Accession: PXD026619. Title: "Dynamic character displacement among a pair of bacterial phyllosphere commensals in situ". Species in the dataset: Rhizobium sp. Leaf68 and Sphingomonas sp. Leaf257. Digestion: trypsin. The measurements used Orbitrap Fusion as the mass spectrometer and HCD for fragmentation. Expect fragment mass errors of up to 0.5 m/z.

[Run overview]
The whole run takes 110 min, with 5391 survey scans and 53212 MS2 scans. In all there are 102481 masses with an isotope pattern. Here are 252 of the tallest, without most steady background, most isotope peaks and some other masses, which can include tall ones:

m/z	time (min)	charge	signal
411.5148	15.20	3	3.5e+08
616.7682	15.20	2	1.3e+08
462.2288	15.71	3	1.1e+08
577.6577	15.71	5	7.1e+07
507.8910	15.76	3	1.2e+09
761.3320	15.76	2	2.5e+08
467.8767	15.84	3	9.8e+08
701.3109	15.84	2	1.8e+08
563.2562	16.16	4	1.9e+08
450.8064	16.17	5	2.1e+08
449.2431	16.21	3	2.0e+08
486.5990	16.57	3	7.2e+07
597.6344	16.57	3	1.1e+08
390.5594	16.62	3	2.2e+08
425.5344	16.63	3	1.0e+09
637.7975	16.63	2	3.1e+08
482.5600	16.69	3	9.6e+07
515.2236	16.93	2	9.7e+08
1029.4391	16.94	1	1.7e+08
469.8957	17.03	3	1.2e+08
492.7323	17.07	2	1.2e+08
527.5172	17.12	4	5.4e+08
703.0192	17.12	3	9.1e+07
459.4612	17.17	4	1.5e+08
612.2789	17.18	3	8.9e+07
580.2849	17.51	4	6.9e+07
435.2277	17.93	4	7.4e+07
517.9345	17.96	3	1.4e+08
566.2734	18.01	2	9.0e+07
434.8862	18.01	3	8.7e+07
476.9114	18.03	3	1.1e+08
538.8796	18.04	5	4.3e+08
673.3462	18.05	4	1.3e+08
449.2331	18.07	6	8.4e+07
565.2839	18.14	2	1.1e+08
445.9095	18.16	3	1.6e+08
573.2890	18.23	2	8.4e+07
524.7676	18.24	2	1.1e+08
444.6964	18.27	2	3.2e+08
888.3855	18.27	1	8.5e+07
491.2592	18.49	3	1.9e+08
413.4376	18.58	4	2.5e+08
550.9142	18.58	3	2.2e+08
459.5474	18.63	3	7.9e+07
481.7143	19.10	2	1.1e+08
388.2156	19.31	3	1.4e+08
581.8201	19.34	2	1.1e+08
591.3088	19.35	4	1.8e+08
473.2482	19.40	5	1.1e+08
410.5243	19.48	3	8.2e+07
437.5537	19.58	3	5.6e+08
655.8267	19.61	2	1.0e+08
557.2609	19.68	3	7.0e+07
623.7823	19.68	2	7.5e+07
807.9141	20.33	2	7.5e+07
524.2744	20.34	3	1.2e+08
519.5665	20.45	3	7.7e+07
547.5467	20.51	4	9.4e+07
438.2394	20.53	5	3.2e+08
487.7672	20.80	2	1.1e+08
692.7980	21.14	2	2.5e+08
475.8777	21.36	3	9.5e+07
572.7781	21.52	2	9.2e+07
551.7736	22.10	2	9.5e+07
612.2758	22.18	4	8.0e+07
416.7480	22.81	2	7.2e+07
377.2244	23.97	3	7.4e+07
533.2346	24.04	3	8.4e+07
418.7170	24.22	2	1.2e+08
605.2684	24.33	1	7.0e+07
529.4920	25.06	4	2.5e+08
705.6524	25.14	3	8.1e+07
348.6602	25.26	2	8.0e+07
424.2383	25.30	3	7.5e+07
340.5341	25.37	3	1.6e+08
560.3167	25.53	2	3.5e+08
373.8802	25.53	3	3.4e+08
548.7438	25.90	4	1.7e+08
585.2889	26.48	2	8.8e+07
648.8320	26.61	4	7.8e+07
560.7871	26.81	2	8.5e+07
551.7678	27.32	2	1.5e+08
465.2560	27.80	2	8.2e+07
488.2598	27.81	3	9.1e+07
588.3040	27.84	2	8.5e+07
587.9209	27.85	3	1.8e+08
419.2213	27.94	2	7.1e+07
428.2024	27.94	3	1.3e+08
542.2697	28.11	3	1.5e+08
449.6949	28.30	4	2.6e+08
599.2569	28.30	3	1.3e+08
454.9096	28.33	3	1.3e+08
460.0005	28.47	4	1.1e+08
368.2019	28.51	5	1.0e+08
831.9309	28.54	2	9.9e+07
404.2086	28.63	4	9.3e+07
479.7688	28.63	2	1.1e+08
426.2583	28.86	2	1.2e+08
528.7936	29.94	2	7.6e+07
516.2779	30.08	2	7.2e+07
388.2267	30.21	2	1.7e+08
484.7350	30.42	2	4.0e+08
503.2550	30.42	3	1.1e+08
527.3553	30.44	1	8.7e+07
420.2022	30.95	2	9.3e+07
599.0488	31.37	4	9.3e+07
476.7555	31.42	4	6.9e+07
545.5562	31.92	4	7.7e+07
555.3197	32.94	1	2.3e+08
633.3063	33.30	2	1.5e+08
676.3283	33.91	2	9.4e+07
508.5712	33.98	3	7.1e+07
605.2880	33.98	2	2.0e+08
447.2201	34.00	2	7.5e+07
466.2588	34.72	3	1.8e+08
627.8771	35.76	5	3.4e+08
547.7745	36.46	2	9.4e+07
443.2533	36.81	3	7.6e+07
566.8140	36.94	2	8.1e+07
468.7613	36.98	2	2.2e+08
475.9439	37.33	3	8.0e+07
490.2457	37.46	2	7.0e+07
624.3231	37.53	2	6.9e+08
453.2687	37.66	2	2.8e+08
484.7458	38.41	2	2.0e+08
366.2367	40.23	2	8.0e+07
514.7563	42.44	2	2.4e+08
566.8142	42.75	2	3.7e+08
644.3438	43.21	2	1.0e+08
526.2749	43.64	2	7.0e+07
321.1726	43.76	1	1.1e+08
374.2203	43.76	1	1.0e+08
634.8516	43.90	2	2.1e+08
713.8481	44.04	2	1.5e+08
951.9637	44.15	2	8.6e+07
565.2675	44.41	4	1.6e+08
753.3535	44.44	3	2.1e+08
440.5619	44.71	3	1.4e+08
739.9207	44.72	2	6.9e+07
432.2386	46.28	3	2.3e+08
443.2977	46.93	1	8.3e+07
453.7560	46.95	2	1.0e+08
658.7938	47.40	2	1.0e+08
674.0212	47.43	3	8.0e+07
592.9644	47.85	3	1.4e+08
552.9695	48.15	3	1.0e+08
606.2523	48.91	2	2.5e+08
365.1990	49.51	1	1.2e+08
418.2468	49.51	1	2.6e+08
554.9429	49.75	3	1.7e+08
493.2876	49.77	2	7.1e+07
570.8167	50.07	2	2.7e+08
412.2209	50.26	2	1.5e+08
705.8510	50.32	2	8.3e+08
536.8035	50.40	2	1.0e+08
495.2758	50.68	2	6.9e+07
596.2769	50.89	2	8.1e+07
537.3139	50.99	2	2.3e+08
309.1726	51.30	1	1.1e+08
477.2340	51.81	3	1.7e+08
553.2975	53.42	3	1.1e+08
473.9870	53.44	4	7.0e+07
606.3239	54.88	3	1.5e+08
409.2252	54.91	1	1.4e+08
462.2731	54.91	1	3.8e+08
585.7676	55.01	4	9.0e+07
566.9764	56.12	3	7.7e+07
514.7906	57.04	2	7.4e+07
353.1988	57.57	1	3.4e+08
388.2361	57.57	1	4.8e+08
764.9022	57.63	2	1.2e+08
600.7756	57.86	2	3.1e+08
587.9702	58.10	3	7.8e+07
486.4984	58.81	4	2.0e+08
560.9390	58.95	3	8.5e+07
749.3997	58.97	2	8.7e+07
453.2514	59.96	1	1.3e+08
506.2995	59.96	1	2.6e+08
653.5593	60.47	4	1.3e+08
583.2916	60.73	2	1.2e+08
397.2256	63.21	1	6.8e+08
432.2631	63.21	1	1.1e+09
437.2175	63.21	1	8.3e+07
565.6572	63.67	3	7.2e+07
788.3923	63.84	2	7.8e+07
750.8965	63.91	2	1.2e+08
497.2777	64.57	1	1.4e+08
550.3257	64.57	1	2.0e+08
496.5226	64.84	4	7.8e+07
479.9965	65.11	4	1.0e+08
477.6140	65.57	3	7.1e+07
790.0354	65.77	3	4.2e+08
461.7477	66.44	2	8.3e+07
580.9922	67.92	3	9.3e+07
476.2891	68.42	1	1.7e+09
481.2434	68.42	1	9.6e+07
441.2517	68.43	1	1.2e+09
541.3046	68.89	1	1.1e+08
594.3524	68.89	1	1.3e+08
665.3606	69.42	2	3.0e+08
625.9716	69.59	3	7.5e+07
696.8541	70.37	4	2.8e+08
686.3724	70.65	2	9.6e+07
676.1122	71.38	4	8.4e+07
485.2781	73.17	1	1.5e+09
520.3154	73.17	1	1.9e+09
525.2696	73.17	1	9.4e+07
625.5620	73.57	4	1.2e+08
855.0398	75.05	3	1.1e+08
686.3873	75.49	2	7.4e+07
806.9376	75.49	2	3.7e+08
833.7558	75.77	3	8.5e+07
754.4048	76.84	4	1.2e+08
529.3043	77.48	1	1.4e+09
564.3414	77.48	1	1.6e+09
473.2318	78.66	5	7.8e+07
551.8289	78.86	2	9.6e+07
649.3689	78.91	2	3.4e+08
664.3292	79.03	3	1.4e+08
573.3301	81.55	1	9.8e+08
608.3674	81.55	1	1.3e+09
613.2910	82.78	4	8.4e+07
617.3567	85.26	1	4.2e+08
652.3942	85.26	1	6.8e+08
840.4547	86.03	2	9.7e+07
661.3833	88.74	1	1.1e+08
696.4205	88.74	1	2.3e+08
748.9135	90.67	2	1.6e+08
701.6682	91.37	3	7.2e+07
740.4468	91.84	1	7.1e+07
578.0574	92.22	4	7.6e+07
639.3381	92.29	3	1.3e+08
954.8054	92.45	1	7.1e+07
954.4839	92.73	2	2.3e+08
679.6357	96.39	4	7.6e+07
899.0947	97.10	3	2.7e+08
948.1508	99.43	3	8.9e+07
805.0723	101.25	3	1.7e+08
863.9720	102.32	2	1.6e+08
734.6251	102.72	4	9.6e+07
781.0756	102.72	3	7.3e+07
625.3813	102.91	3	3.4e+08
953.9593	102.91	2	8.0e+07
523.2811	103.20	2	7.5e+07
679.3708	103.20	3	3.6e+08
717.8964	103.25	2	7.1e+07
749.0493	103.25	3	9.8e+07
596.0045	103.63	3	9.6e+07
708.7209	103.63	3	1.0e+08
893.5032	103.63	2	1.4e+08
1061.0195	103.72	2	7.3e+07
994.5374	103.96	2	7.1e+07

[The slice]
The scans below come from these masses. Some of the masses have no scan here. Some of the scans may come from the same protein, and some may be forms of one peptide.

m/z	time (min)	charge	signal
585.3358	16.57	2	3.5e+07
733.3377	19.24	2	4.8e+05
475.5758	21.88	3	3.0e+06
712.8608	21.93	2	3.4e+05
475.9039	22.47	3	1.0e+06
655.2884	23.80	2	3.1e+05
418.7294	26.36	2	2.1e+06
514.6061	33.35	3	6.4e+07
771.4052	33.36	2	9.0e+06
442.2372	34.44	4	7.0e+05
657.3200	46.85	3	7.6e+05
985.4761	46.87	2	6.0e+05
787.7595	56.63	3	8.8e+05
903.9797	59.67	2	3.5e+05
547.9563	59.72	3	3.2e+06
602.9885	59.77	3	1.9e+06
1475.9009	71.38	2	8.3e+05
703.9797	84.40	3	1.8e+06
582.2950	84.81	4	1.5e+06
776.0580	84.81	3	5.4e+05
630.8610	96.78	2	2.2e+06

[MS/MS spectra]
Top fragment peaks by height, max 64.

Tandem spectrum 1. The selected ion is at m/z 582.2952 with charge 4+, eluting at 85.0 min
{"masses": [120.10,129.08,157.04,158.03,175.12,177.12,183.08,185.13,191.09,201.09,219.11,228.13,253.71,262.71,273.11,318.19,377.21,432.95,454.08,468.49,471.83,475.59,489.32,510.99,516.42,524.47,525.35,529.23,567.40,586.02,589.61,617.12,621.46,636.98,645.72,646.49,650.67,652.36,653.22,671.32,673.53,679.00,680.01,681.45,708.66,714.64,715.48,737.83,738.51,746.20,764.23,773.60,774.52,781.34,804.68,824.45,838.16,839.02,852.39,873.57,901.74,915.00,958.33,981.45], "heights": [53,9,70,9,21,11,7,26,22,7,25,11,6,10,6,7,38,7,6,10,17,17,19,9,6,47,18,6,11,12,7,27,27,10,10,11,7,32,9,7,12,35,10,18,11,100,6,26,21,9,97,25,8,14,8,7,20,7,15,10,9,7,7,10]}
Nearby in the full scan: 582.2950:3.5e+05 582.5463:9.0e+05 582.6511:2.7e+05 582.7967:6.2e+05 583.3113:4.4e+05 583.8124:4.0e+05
Interpreted peaks: {"175.12": "y1", "377.21": "y3", "262.71": "y4^2", "652.36": "y6", "781.34": "y7", "852.39": "y8", "981.45": "y9", "454.08": "y13^3", "714.64": "y20^3", "185.13": "b2", "617.12": "b12^2", "673.53": "b13^2", "737.83": "b14^2", "773.60": "b15^2", "838.16": "b16^2", "873.57": "b17^2", "273.11": "y2-NH3", "157.04": "y1-H2O or a2", "901.74": "y17^2 or b18^2", "120.10": "immonium F", "653.22": "y6 13C"}
ID: ALLNLGHTFGHALEAEAGFSDR [99%]
From: 3-dehydroquinate synthase (aroB, A0ABU5LLA9, Sphingomonas sanguinis)

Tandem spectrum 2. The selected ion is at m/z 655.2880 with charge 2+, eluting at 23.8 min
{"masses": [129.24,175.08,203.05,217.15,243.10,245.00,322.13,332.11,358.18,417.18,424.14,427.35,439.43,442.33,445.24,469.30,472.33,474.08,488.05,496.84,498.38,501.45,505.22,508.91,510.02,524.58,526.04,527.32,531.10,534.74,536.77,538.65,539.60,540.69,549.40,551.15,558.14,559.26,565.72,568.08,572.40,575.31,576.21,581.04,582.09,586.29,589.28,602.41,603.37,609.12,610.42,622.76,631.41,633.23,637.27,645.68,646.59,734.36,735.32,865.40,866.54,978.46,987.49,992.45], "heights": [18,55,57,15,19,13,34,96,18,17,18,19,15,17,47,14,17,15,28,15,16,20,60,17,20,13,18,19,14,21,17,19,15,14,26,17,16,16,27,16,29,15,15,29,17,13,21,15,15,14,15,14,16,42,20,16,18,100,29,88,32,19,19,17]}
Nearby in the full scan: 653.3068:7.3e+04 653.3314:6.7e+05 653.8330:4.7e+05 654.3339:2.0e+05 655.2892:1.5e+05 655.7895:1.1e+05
Interpreted peaks: {"505.22": "y4", "633.23": "y5", "734.36": "y6", "865.40": "y7", "978.46": "y8", "203.05": "b2", "332.11": "b3", "445.24": "b4", "558.14": "b5-H2O", "417.18": "a4", "992.45": "a9", "175.08": "y1 or a2", "735.32": "y6 13C", "866.54": "y7 13C"}
ID: SDELMTQSQDR [98%]
From: Argininosuccinate lyase (HKX05_12225, A0A147HWN8, Sphingomonas sanguinis)

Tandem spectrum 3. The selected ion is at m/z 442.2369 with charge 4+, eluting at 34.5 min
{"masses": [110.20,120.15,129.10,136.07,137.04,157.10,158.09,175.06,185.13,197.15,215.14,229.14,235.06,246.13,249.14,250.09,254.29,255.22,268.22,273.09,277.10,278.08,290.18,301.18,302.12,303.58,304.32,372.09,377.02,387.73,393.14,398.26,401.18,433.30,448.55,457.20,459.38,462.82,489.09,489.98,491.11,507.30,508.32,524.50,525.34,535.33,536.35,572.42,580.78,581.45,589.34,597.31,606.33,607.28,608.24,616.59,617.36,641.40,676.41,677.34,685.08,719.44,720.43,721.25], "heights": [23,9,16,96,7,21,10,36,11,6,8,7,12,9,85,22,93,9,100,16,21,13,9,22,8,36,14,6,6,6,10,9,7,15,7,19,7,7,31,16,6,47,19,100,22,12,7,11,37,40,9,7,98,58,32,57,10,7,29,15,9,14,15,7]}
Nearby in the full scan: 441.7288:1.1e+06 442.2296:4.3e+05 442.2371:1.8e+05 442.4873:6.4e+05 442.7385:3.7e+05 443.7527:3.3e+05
Interpreted peaks: {"175.06": "y1", "246.13": "y2", "393.14": "y3", "197.15": "y3^2", "290.18": "y5^2", "676.41": "y6", "489.09": "y9^2", "524.50": "y10^2", "580.78": "y11^2", "387.73": "y11^3", "616.59": "y12^2", "685.08": "y13^2", "457.20": "y13^3", "301.18": "b2", "398.26": "b3", "535.33": "b4", "268.22": "b4^2", "606.33": "b5", "303.58": "b5^2", "719.44": "b6", "157.10": "y1-H2O", "229.14": "y2-NH3", "273.09": "a2", "110.20": "immonium H", "120.15": "immonium F", "136.07": "immonium Y", "677.34": "y6 13C"}
ID: HYPHALASGRPVSFAR [99%]
From: EI24 domain-containing protein (N4G62_02055, A0ABU5LLK9, Sphingomonas sanguinis)

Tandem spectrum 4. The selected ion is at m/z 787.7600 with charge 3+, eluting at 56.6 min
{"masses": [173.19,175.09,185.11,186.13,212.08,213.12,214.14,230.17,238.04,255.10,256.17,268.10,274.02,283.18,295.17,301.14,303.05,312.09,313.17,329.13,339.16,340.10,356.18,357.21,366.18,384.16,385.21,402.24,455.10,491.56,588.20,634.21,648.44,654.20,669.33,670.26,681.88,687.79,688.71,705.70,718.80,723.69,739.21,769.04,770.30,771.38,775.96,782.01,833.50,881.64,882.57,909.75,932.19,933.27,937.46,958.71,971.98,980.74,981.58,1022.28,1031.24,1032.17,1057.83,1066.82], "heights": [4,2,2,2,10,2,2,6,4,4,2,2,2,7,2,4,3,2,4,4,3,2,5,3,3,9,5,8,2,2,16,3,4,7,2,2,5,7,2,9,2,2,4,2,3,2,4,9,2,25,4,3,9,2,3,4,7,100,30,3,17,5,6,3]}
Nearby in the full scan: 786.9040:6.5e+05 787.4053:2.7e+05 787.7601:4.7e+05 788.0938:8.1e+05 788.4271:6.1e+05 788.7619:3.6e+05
Interpreted peaks: {"175.09": "y1", "881.64": "y15^2", "588.20": "y15^3", "932.19": "y16^2", "980.74": "y17^2", "1031.24": "y18^2", "230.17": "b3", "301.14": "b4", "402.24": "b5", "212.08": "b3-H2O", "283.18": "b4-H2O", "384.16": "b5-H2O", "782.01": "precursor-H2O^3"}
ID: GATATPTPQQLLTATPQQRPQR [99%]
From: Argininosuccinate lyase (HKX05_12225, A0A147HWN8, Sphingomonas sanguinis)

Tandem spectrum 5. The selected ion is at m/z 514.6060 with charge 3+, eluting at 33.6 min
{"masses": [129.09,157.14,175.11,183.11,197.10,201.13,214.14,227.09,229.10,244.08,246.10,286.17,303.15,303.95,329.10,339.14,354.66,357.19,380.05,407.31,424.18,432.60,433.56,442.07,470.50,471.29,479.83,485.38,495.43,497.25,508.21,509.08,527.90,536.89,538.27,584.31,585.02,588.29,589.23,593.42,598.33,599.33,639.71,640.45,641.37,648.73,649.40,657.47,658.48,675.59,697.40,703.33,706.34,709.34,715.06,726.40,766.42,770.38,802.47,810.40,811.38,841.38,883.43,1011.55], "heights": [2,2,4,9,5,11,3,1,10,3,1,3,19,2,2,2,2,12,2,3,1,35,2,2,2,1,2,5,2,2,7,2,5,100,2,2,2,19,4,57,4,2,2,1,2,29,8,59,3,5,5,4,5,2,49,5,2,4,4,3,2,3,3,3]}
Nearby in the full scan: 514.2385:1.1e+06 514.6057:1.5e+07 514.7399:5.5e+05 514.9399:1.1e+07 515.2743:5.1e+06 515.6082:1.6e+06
Interpreted peaks: {"175.11": "y1", "303.15": "y2", "588.29": "y5", "703.33": "y6", "802.47": "y7", "479.83": "y8^2", "508.21": "y9^2", "536.89": "y10^2", "593.42": "y11^2", "657.47": "y12^2", "715.06": "y13^2", "229.10": "b2", "357.19": "b3", "1011.55": "b10", "157.14": "y1-H2O", "286.17": "y2-NH3", "527.90": "y10-H2O^2", "201.13": "a2", "648.73": "y12-NH3^2 or y12-H2O^2", "589.23": "y5 13C"}
ID: LDQLGGRVDGVEQR [99%]
From: Lipoprotein (N4G62_18015, A0ABU5LVH3, Sphingomonas sanguinis)

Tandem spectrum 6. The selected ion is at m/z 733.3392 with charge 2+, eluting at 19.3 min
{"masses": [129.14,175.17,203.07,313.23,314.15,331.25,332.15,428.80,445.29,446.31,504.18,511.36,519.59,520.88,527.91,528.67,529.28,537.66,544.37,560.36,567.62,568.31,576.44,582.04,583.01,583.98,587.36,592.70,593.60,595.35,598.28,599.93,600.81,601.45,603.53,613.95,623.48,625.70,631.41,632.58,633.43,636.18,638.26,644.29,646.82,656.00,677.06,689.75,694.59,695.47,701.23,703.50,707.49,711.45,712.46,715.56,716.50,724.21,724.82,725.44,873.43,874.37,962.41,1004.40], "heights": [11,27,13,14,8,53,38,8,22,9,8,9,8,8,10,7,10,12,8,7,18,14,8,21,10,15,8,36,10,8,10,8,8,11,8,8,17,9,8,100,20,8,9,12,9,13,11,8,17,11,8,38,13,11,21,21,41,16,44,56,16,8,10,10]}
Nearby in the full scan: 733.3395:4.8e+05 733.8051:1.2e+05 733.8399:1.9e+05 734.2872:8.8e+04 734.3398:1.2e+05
Interpreted peaks: {"175.17": "y1", "331.25": "y2", "446.31": "y3", "511.36": "y8^2", "632.58": "y10^2", "203.07": "b2", "445.29": "b4", "313.23": "y2-H2O", "873.43": "y7-NH3", "724.82": "precursor-H2O^2"}
ID: SDELMTQSQDRR [99%]
From: Argininosuccinate lyase (HKX05_12225, A0A147HWN8, Sphingomonas sanguinis)

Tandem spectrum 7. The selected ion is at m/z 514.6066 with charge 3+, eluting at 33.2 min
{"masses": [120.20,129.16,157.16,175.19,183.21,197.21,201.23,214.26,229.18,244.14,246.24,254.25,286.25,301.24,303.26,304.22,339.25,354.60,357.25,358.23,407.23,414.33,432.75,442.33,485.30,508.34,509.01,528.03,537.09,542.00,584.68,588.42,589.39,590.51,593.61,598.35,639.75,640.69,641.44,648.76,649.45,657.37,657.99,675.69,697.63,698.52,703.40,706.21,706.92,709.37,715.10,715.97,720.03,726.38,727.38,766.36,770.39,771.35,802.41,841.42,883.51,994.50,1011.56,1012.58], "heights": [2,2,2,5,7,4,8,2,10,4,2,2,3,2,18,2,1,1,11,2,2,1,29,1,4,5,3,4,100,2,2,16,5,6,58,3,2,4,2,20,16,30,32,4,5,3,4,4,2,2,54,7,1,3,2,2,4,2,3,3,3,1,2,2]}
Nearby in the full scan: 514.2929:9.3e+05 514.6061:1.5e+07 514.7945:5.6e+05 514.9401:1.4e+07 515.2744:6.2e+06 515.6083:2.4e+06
Same precursor as scan 5 and at about the same time. The peaks in common include scan 5's y5, y6, y7, y9^2, y10^2, y11^2, y12^2 and y13^2.
Interpreted peaks: {"175.19": "y1", "303.26": "y2", "588.42": "y5", "703.40": "y6", "802.41": "y7", "508.34": "y9^2", "537.09": "y10^2", "593.61": "y11^2", "657.37": "y12^2", "715.10": "y13^2", "229.18": "b2", "357.25": "b3", "1011.56": "b10", "157.16": "y1-H2O", "286.25": "y2-NH3", "432.75": "y12-H2O^3", "201.23": "a2", "648.76": "y12-H2O^2 or y12-NH3^2", "358.23": "b3 13C", "589.39": "y5 13C", "1012.58": "b10 13C"}
ID: LDQLGGRVDGVEQR [99%]
From: Lipoprotein (N4G62_18015, A0ABU5LVH3, Sphingomonas sanguinis)

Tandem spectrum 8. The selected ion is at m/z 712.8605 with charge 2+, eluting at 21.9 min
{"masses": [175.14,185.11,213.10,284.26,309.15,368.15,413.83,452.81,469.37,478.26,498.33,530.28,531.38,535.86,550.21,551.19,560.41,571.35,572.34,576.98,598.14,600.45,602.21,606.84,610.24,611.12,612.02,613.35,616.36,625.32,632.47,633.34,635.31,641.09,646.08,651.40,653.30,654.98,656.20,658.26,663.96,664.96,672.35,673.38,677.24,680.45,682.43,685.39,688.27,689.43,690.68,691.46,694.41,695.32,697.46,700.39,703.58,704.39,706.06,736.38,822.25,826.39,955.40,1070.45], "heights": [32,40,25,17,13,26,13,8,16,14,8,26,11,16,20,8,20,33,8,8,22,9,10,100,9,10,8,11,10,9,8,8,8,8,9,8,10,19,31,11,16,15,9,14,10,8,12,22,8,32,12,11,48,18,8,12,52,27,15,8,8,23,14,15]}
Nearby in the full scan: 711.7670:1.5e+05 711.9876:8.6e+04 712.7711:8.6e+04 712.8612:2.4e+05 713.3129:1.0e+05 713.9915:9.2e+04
Interpreted peaks: {"175.14": "y1", "560.41": "y5", "689.43": "y6", "826.39": "y7", "413.83": "y7^2", "955.40": "y8", "478.26": "y8^2", "1070.45": "y9", "535.86": "y9^2", "571.35": "y10^2", "606.84": "y11^2", "656.20": "y12^2", "213.10": "b2", "284.26": "b3", "736.38": "b7", "672.35": "y6-NH3", "185.11": "a2", "703.58": "precursor-H2O^2"}
ID: IVAADEHETNGIR [99%]
From: 3-dehydroquinate synthase (aroB, A0ABU5LLA9, Sphingomonas sanguinis)

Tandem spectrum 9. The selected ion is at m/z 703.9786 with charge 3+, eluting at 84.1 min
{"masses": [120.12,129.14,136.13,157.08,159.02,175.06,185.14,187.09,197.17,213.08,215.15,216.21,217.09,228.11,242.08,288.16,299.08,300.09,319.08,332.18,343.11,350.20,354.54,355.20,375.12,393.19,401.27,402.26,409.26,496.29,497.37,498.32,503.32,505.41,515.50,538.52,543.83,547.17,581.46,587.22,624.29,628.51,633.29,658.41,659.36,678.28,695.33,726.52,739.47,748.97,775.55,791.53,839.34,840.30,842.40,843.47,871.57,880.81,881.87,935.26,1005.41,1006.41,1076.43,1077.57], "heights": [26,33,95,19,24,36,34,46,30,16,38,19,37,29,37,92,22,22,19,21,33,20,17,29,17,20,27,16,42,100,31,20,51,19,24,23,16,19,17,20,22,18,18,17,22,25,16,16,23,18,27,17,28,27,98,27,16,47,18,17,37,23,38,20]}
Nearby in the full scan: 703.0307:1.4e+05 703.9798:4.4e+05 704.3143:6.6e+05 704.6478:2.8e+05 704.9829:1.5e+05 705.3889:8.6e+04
Interpreted peaks: -
ID: unknown

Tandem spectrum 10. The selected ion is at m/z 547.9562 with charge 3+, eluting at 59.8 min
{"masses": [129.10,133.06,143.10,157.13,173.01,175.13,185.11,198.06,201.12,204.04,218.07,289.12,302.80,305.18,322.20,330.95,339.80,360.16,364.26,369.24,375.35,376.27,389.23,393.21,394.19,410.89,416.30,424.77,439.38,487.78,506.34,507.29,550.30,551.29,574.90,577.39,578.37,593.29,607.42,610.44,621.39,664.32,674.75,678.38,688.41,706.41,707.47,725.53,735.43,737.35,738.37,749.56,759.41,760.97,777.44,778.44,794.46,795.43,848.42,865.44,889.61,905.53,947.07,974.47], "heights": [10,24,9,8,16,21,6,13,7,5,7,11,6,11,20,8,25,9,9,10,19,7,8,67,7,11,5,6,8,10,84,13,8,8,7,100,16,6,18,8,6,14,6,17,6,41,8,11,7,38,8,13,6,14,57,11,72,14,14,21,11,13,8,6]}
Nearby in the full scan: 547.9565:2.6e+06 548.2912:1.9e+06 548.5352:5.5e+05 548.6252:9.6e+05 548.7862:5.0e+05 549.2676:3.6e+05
Interpreted peaks: {"175.13": "y1", "322.20": "y2", "393.21": "y3", "506.34": "y4", "577.39": "y5", "737.35": "y6", "369.24": "y6^2", "794.46": "y7", "865.44": "y8", "364.26": "b3", "550.30": "b5", "607.42": "b6", "706.41": "b7", "777.44": "b8", "389.23": "b8^2", "905.53": "b10", "157.13": "y1-H2O", "305.18": "y2-NH3", "688.41": "b7-H2O", "759.41": "b8-H2O", "725.53": "b15-H2O^2", "678.38": "a7", "848.42": "b9 or y8-NH3", "394.19": "y3 13C", "507.29": "y4 13C", "578.37": "y5 13C", "707.47": "b7 13C", "738.37": "y6 13C", "778.44": "b8 13C", "795.43": "y7 13C"}
ID: LLHGEGVAAGC(+57.02)ALAFR [99%]
From: 3-dehydroquinate synthase (aroB, A0ABU5LLA9, Sphingomonas sanguinis)

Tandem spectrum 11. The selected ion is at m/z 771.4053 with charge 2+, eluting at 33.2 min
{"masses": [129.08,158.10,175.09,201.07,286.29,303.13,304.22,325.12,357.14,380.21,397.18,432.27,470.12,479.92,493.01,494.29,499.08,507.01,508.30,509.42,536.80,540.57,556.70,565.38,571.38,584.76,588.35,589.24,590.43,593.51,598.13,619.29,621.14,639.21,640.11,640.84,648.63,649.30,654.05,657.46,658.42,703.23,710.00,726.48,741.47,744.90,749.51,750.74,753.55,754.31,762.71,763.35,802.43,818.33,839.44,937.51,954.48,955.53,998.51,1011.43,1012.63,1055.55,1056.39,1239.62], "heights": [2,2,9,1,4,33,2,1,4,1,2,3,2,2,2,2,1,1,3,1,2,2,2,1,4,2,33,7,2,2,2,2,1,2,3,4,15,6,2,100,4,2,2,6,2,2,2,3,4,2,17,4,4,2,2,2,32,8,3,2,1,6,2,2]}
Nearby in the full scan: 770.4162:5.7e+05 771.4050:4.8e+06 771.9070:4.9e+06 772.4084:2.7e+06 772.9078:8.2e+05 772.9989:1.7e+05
Same neutral mass as scan 5, in a different charge state and at about the same time. Recurring here: that scan's y1, y2, y5, y6, y7, y9^2, y11^2 and y12^2.
Interpreted peaks: {"175.09": "y1", "303.13": "y2", "432.27": "y3", "588.35": "y5", "703.23": "y6", "802.43": "y7", "508.30": "y9^2", "593.51": "y11^2", "657.46": "y12^2", "357.14": "b3", "470.12": "b4", "839.44": "b8", "954.48": "b9", "1011.43": "b10", "1239.62": "b12", "571.38": "y5-NH3", "998.51": "y9-NH3", "1055.55": "y10-NH3", "648.63": "y12-H2O^2", "762.71": "precursor-H2O^2", "589.24": "y5 13C", "955.53": "b9 13C", "1012.63": "b10 13C", "1056.39": "y10-NH3 13C"}
ID: LDQLGGRVDGVEQR [99%]
From: Lipoprotein (N4G62_18015, A0ABU5LVH3, Sphingomonas sanguinis)

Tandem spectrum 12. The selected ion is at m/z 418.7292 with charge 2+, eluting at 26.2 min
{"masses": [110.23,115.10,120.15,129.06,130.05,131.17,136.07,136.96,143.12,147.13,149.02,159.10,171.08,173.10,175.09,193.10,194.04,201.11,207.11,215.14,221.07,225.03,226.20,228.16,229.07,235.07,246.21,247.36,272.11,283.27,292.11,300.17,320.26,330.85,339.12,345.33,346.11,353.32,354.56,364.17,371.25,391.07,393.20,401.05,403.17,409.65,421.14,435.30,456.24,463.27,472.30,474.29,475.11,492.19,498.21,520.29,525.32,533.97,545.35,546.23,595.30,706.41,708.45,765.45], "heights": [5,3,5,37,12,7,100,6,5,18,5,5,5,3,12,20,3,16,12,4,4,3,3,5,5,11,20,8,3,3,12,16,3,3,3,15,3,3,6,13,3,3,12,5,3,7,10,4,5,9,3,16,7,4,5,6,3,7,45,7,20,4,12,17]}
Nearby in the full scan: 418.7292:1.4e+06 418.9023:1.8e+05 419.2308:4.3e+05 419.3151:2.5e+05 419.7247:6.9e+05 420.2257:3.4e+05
Interpreted peaks: {"147.13": "y1", "246.21": "y2", "345.33": "y3", "474.29": "y4", "545.35": "y5", "708.45": "y6", "765.45": "y7", "129.06": "b2", "292.11": "b3", "492.19": "b5", "228.16": "y2-H2O", "456.24": "y4-H2O", "136.07": "immonium Y", "475.11": "y4 13C", "546.23": "y5 13C"}
ID: AGYAEVVK [99%]
From: 3-dehydroquinate synthase (aroB, A0ABU5LLA9, Sphingomonas sanguinis)

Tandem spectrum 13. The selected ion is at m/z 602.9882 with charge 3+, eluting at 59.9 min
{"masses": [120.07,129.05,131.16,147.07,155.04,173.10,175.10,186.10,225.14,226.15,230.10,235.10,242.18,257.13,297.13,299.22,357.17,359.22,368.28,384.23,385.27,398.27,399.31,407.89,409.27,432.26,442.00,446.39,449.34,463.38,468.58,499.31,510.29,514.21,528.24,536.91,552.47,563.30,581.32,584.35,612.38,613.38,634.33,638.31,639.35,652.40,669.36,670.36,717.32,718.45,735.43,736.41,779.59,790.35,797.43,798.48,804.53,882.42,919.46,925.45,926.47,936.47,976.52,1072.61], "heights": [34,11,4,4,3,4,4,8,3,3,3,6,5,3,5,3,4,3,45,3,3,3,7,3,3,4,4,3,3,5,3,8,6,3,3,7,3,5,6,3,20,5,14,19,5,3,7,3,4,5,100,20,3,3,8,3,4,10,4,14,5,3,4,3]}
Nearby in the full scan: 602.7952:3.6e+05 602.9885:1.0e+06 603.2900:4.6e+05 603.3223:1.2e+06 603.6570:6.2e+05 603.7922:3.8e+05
Interpreted peaks: {"175.10": "y1", "409.27": "y3", "510.29": "y4", "581.32": "y5", "638.31": "y6", "735.43": "y7", "368.28": "y7^2", "882.42": "y8", "790.35": "y15^2", "357.17": "b3", "499.31": "b5", "612.38": "b6", "669.36": "b7", "797.43": "b8", "399.31": "b8^2", "925.45": "b9", "463.38": "b9^2", "1072.61": "b10", "536.91": "b10^2", "563.30": "y5-H2O", "652.40": "b7-NH3", "120.07": "immonium F", "613.38": "b6 13C", "639.35": "y6 13C", "670.36": "b7 13C", "736.41": "y7 13C", "798.48": "b8 13C", "926.47": "b9 13C"}
ID: KVEAALGQQFPGATFSR [99%]
From: Protein-export membrane protein SecF (secF, A0ABU5LU61, Sphingomonas sanguinis)

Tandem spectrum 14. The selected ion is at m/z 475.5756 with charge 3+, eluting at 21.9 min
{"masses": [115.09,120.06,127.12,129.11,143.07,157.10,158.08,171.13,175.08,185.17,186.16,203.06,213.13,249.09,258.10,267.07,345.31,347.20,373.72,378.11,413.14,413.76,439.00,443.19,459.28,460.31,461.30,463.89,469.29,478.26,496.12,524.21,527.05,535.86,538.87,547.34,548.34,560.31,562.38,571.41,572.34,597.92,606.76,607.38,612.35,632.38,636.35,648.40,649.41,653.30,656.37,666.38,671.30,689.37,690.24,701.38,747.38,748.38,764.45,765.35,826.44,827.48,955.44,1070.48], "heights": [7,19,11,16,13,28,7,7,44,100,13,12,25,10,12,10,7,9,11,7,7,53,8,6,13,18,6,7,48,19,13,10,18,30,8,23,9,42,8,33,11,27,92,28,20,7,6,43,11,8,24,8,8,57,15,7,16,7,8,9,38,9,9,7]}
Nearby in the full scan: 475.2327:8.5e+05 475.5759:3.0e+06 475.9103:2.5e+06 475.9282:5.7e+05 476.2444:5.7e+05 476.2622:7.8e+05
Same neutral mass as scan 8, at another charge and at about the same time. Recurring here: that scan's y7^2, y8, y8^2, y9, y9^2, y10^2, y11^2 and y12^2.
Interpreted peaks: {"175.08": "y1", "459.28": "y4", "560.31": "y5", "689.37": "y6", "826.44": "y7", "413.76": "y7^2", "955.44": "y8", "478.26": "y8^2", "1070.48": "y9", "535.86": "y9^2", "571.41": "y10^2", "606.76": "y11^2", "656.37": "y12^2", "213.13": "b2", "157.10": "y1-H2O", "671.30": "y6-H2O", "562.38": "y10-H2O^2", "597.92": "y11-H2O^2", "185.17": "a2", "690.24": "y6 13C", "827.48": "y7 13C"}
ID: IVAADEHETNGIR [99%]
From: 3-dehydroquinate synthase (aroB, A0ABU5LLA9, Sphingomonas sanguinis)

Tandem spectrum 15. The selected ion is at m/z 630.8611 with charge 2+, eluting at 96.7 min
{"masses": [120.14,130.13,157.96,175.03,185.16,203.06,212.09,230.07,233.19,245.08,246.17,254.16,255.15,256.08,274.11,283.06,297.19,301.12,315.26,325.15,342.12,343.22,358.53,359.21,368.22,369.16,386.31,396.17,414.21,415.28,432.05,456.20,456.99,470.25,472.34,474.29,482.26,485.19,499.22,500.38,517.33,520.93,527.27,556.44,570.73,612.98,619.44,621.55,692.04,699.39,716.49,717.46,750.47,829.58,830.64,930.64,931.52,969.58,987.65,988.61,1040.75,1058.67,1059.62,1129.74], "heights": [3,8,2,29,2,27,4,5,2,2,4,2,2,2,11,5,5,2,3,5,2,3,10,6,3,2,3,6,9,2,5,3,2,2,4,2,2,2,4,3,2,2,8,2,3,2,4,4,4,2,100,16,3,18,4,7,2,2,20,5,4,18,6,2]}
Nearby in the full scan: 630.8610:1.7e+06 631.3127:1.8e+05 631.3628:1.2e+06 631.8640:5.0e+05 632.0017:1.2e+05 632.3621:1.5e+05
Interpreted peaks: {"359.21": "y3", "472.34": "y4", "619.44": "y5", "716.49": "y6", "358.53": "y6^2", "829.58": "y7", "930.64": "y8", "987.65": "y9", "1058.67": "y10", "1129.74": "y11", "203.06": "b2", "274.11": "b3", "699.39": "y6-NH3", "969.58": "y9-H2O", "185.16": "b2-H2O", "414.21": "b5-H2O", "527.27": "b6-H2O", "517.33": "a6", "175.03": "y1 or a2", "120.14": "immonium F", "717.46": "y6 13C", "830.64": "y7 13C", "931.52": "y8 13C", "988.61": "y9 13C", "1059.62": "y10 13C"}
ID: MAAGTLPFLLAR [99%]
From: 3-dehydroquinate synthase (aroB, A0ABU5LLA9, Sphingomonas sanguinis)

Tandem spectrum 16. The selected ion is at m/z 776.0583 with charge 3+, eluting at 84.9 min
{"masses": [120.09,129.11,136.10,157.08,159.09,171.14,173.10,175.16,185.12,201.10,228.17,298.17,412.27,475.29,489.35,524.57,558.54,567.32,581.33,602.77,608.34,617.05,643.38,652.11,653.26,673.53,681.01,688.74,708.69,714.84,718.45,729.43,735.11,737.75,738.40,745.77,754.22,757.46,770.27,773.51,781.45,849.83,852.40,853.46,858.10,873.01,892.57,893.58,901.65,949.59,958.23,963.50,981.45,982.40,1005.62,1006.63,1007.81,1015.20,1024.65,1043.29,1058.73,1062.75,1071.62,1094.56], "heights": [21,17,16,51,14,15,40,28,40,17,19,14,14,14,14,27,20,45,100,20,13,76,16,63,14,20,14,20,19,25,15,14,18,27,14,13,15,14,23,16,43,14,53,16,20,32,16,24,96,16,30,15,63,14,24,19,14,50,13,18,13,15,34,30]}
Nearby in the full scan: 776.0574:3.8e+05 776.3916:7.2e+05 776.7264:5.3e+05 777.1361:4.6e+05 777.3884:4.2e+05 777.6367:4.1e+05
The same neutral mass as scan 1, at another charge and at about the same time. The peaks in common include that scan's b2, b12^2, b13^2, b15^2, y1, y7, y8 and y9.
Interpreted peaks: {"175.16": "y1", "581.33": "y5", "781.45": "y7", "852.40": "y8", "981.45": "y9", "1094.56": "y10", "652.11": "y12^2", "754.22": "y14^2", "873.01": "y16^2", "901.65": "y17^2", "958.23": "y18^2", "1015.20": "y19^2", "1071.62": "y20^2", "185.12": "b2", "298.17": "b3", "412.27": "b4", "1024.65": "b10", "617.05": "b12^2", "673.53": "b13^2", "773.51": "b15^2", "157.08": "a2 or y1-H2O", "770.27": "precursor-H2O^3", "120.09": "immonium F", "853.46": "y8 13C", "982.40": "y9 13C"}
ID: ALLNLGHTFGHALEAEAGFSDR [99%]
From: 3-dehydroquinate synthase (aroB, A0ABU5LLA9, Sphingomonas sanguinis)

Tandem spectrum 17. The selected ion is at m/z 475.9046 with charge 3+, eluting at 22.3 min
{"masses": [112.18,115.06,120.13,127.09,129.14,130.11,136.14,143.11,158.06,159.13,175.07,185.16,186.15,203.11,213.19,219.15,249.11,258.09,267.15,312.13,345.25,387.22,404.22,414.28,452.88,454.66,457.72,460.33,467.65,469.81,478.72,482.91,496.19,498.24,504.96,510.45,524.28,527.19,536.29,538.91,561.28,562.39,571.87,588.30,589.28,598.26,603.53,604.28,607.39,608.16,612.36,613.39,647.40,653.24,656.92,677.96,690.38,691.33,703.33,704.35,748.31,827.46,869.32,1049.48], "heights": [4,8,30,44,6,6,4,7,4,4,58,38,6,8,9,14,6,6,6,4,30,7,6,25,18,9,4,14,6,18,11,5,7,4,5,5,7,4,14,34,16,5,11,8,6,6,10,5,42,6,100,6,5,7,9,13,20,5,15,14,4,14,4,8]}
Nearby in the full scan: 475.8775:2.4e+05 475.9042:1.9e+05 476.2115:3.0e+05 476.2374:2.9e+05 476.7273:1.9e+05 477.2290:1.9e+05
Relative to scan 8, the neutral mass is about 0.99 Da heavier. Shared peaks include that scan's b2, y1, y7^2, y8^2 and y9^2.
Interpreted peaks: {"175.07": "y1", "345.25": "y3", "460.33": "y4", "561.28": "y5", "690.38": "y6", "827.46": "y7", "414.28": "y7^2", "478.72": "y8^2", "536.29": "y9^2", "571.87": "y10^2", "607.39": "y11^2", "656.92": "y12^2", "213.19": "b2", "185.16": "a2", "562.39": "y5 13C", "691.33": "y6 13C"}
ID: IVAADEHETN(+0.98)GIR [99%]
From: 3-dehydroquinate synthase (aroB, A0ABU5LLA9, Sphingomonas sanguinis)

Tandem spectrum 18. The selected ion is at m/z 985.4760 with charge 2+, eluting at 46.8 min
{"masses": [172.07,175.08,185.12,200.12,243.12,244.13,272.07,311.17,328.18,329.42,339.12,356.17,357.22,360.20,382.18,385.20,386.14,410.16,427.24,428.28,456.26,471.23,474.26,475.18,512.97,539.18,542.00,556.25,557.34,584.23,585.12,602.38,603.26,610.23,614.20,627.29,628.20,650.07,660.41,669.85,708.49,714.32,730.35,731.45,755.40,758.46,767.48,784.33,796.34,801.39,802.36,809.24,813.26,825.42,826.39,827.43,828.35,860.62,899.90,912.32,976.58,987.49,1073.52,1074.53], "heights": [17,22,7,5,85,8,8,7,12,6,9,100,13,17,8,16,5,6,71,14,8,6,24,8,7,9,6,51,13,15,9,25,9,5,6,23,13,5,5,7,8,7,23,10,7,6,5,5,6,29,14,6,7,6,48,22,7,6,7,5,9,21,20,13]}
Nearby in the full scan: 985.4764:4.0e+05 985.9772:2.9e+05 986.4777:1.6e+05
Interpreted peaks: {"175.08": "y1", "360.20": "y3", "474.26": "y4", "602.38": "y5", "730.35": "y6", "801.39": "y7", "1073.52": "y10", "899.90": "y18^2", "172.07": "b1", "243.12": "b2", "356.17": "b3", "427.24": "b4", "556.25": "b5", "627.29": "b6", "755.40": "b7", "826.39": "b8", "456.26": "y4-H2O", "584.23": "y5-H2O", "784.33": "y7-NH3", "912.32": "y8-NH3", "339.12": "b3-NH3", "410.16": "b4-NH3", "539.18": "b5-NH3", "610.23": "b6-NH3", "809.24": "b8-NH3", "328.18": "a3", "976.58": "precursor-H2O^2", "357.22": "b3 13C", "428.28": "b4 13C", "475.18": "y4 13C", "557.34": "b5 13C", "603.26": "y5 13C", "731.45": "y6 13C", "802.36": "y7 13C", "827.43": "b8 13C", "1074.53": "y10 13C"}
ID: (+43.01)-QALAEAQAASGQAQQNGQR [90%]
From: Lipoprotein (N4G62_18015, A0ABU5LVH3, Sphingomonas sanguinis)

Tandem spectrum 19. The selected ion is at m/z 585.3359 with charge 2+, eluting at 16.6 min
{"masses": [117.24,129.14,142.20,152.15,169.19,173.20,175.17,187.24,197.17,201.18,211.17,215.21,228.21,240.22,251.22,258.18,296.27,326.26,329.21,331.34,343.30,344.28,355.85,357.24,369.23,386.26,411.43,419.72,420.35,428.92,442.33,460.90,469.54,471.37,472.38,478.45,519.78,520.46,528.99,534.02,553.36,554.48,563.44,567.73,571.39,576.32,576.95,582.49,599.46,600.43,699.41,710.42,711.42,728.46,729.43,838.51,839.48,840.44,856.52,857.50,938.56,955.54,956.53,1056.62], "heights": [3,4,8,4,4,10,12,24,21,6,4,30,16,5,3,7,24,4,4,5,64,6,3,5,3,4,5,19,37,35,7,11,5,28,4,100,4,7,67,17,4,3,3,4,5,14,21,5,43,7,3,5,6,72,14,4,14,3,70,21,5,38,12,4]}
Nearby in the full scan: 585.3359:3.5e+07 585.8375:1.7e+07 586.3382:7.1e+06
Interpreted peaks: {"175.17": "y1", "343.30": "y3", "471.37": "y4", "599.46": "y5", "728.46": "y6", "856.52": "y7", "428.92": "y7^2", "955.54": "y8", "478.45": "y8^2", "1056.62": "y9", "528.99": "y9^2", "215.21": "b2", "442.33": "b4", "571.39": "b5", "699.41": "b6", "228.21": "y2-H2O", "326.26": "y3-NH3", "582.49": "y5-NH3", "710.42": "y6-H2O", "711.42": "y6-NH3", "838.51": "y7-H2O", "839.48": "y7-NH3", "938.56": "y8-NH3", "197.17": "b2-H2O", "296.27": "b3-H2O", "553.36": "b5-H2O", "187.24": "a2", "576.32": "precursor-H2O^2", "472.38": "y4 13C", "600.43": "y5 13C", "729.43": "y6 13C", "840.44": "y7-NH3 13C", "857.50": "y7 13C", "956.53": "y8 13C"}
ID: LTVQEQKPAR [99%]
From: Lipoprotein (N4G62_18015, A0ABU5LVH3, Sphingomonas sanguinis)

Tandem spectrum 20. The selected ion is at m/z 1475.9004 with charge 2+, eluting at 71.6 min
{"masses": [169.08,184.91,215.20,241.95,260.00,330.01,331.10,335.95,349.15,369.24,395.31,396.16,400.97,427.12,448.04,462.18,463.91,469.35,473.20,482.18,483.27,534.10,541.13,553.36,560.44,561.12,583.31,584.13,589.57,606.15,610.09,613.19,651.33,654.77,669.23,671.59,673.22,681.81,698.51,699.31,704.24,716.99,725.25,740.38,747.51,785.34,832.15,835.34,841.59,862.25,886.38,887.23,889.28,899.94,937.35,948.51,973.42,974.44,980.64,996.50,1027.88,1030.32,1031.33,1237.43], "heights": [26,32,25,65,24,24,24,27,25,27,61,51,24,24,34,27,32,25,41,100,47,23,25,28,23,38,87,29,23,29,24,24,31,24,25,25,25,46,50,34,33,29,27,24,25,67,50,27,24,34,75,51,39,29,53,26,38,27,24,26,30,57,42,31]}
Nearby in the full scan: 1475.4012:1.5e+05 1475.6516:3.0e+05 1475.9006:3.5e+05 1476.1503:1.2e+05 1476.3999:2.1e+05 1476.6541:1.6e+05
Interpreted peaks: -
ID: not identified

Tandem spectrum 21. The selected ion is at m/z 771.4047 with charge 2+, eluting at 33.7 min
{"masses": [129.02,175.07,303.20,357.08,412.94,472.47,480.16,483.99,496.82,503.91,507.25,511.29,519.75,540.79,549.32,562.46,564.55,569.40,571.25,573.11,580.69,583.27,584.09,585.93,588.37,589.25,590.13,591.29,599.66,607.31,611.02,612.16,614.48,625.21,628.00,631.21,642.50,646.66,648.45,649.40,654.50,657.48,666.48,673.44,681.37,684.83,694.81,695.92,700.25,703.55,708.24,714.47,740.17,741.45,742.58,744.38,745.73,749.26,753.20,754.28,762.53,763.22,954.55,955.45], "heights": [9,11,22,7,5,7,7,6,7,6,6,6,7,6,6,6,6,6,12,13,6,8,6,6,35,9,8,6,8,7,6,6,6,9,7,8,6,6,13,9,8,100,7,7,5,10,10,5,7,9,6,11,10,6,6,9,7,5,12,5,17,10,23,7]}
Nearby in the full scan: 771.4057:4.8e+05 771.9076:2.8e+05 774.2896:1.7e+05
The same precursor as scan 11 and at about the same time. The peaks in common include scan 11's b3, b9, y1, y2, y5, y6 and y12^2.
Interpreted peaks: {"175.07": "y1", "303.20": "y2", "588.37": "y5", "703.55": "y6", "657.48": "y12^2", "357.08": "b3", "954.55": "b9", "571.25": "y5-NH3", "648.45": "y12-H2O^2", "762.53": "precursor-H2O^2", "589.25": "y5 13C", "955.45": "b9 13C"}
ID: LDQLGGRVDGVEQR [99%]
From: Lipoprotein (N4G62_18015, A0ABU5LVH3, Sphingomonas sanguinis)

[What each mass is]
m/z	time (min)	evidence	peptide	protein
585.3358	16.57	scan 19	LTVQEQKPAR	Lipoprotein (A0ABU5LVH3)
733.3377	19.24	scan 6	SDELMTQSQDRR	Argininosuccinate lyase (A0A147HWN8)
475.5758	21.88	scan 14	IVAADEHETNGIR	aroB
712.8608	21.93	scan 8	IVAADEHETNGIR	aroB
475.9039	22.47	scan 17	IVAADEHETN(+0.98)GIR	aroB
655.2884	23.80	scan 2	SDELMTQSQDR	Argininosuccinate lyase (A0A147HWN8)
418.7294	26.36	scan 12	AGYAEVVK	aroB
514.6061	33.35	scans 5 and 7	LDQLGGRVDGVEQR	Lipoprotein (A0ABU5LVH3)
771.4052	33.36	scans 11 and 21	LDQLGGRVDGVEQR	Lipoprotein (A0ABU5LVH3)
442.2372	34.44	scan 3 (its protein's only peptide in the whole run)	HYPHALASGRPVSFAR	EI24 domain-containing protein (A0ABU5LLK9) (rests on one peptide)
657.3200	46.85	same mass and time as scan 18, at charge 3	(+43.01)-QALAEAQAASGQAQQNGQR	Lipoprotein (A0ABU5LVH3)
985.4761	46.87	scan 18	(+43.01)-QALAEAQAASGQAQQNGQR	Lipoprotein (A0ABU5LVH3)
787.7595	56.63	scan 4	GATATPTPQQLLTATPQQRPQR	Argininosuccinate lyase (A0A147HWN8)
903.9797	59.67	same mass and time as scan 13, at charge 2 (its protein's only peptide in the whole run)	KVEAALGQQFPGATFSR	secF (rests on one peptide)
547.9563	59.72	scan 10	LLHGEGVAAGC(+57.02)ALAFR	aroB
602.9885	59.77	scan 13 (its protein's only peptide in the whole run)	KVEAALGQQFPGATFSR	secF (rests on one peptide)
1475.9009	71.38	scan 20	unassigned	-
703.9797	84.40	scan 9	unassigned	-
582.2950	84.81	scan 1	ALLNLGHTFGHALEAEAGFSDR	aroB
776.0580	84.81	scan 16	ALLNLGHTFGHALEAEAGFSDR	aroB
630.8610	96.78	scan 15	MAAGTLPFLLAR	aroB

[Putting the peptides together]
- Scans 1, 8, 10, 12, 14, 15, 16 and 17: 5 peptides of 3-dehydroquinate synthase (aroB, A0ABU5LLA9, Sphingomonas sanguinis). These scans cover residues 180-187, 229-279 and 330-341 of its 366 residues.
- Scans 2, 4 and 6: 3 peptides of Argininosuccinate lyase (HKX05_12225, A0A147HWN8, Sphingomonas sanguinis). These scans cover residues 36-69 of its 78 residues.
- Scans 5, 7, 11, 18, 19 and 21: 3 peptides of Lipoprotein (N4G62_18015, A0ABU5LVH3, Sphingomonas sanguinis). These scans cover residues 57-99 of its 103 residues.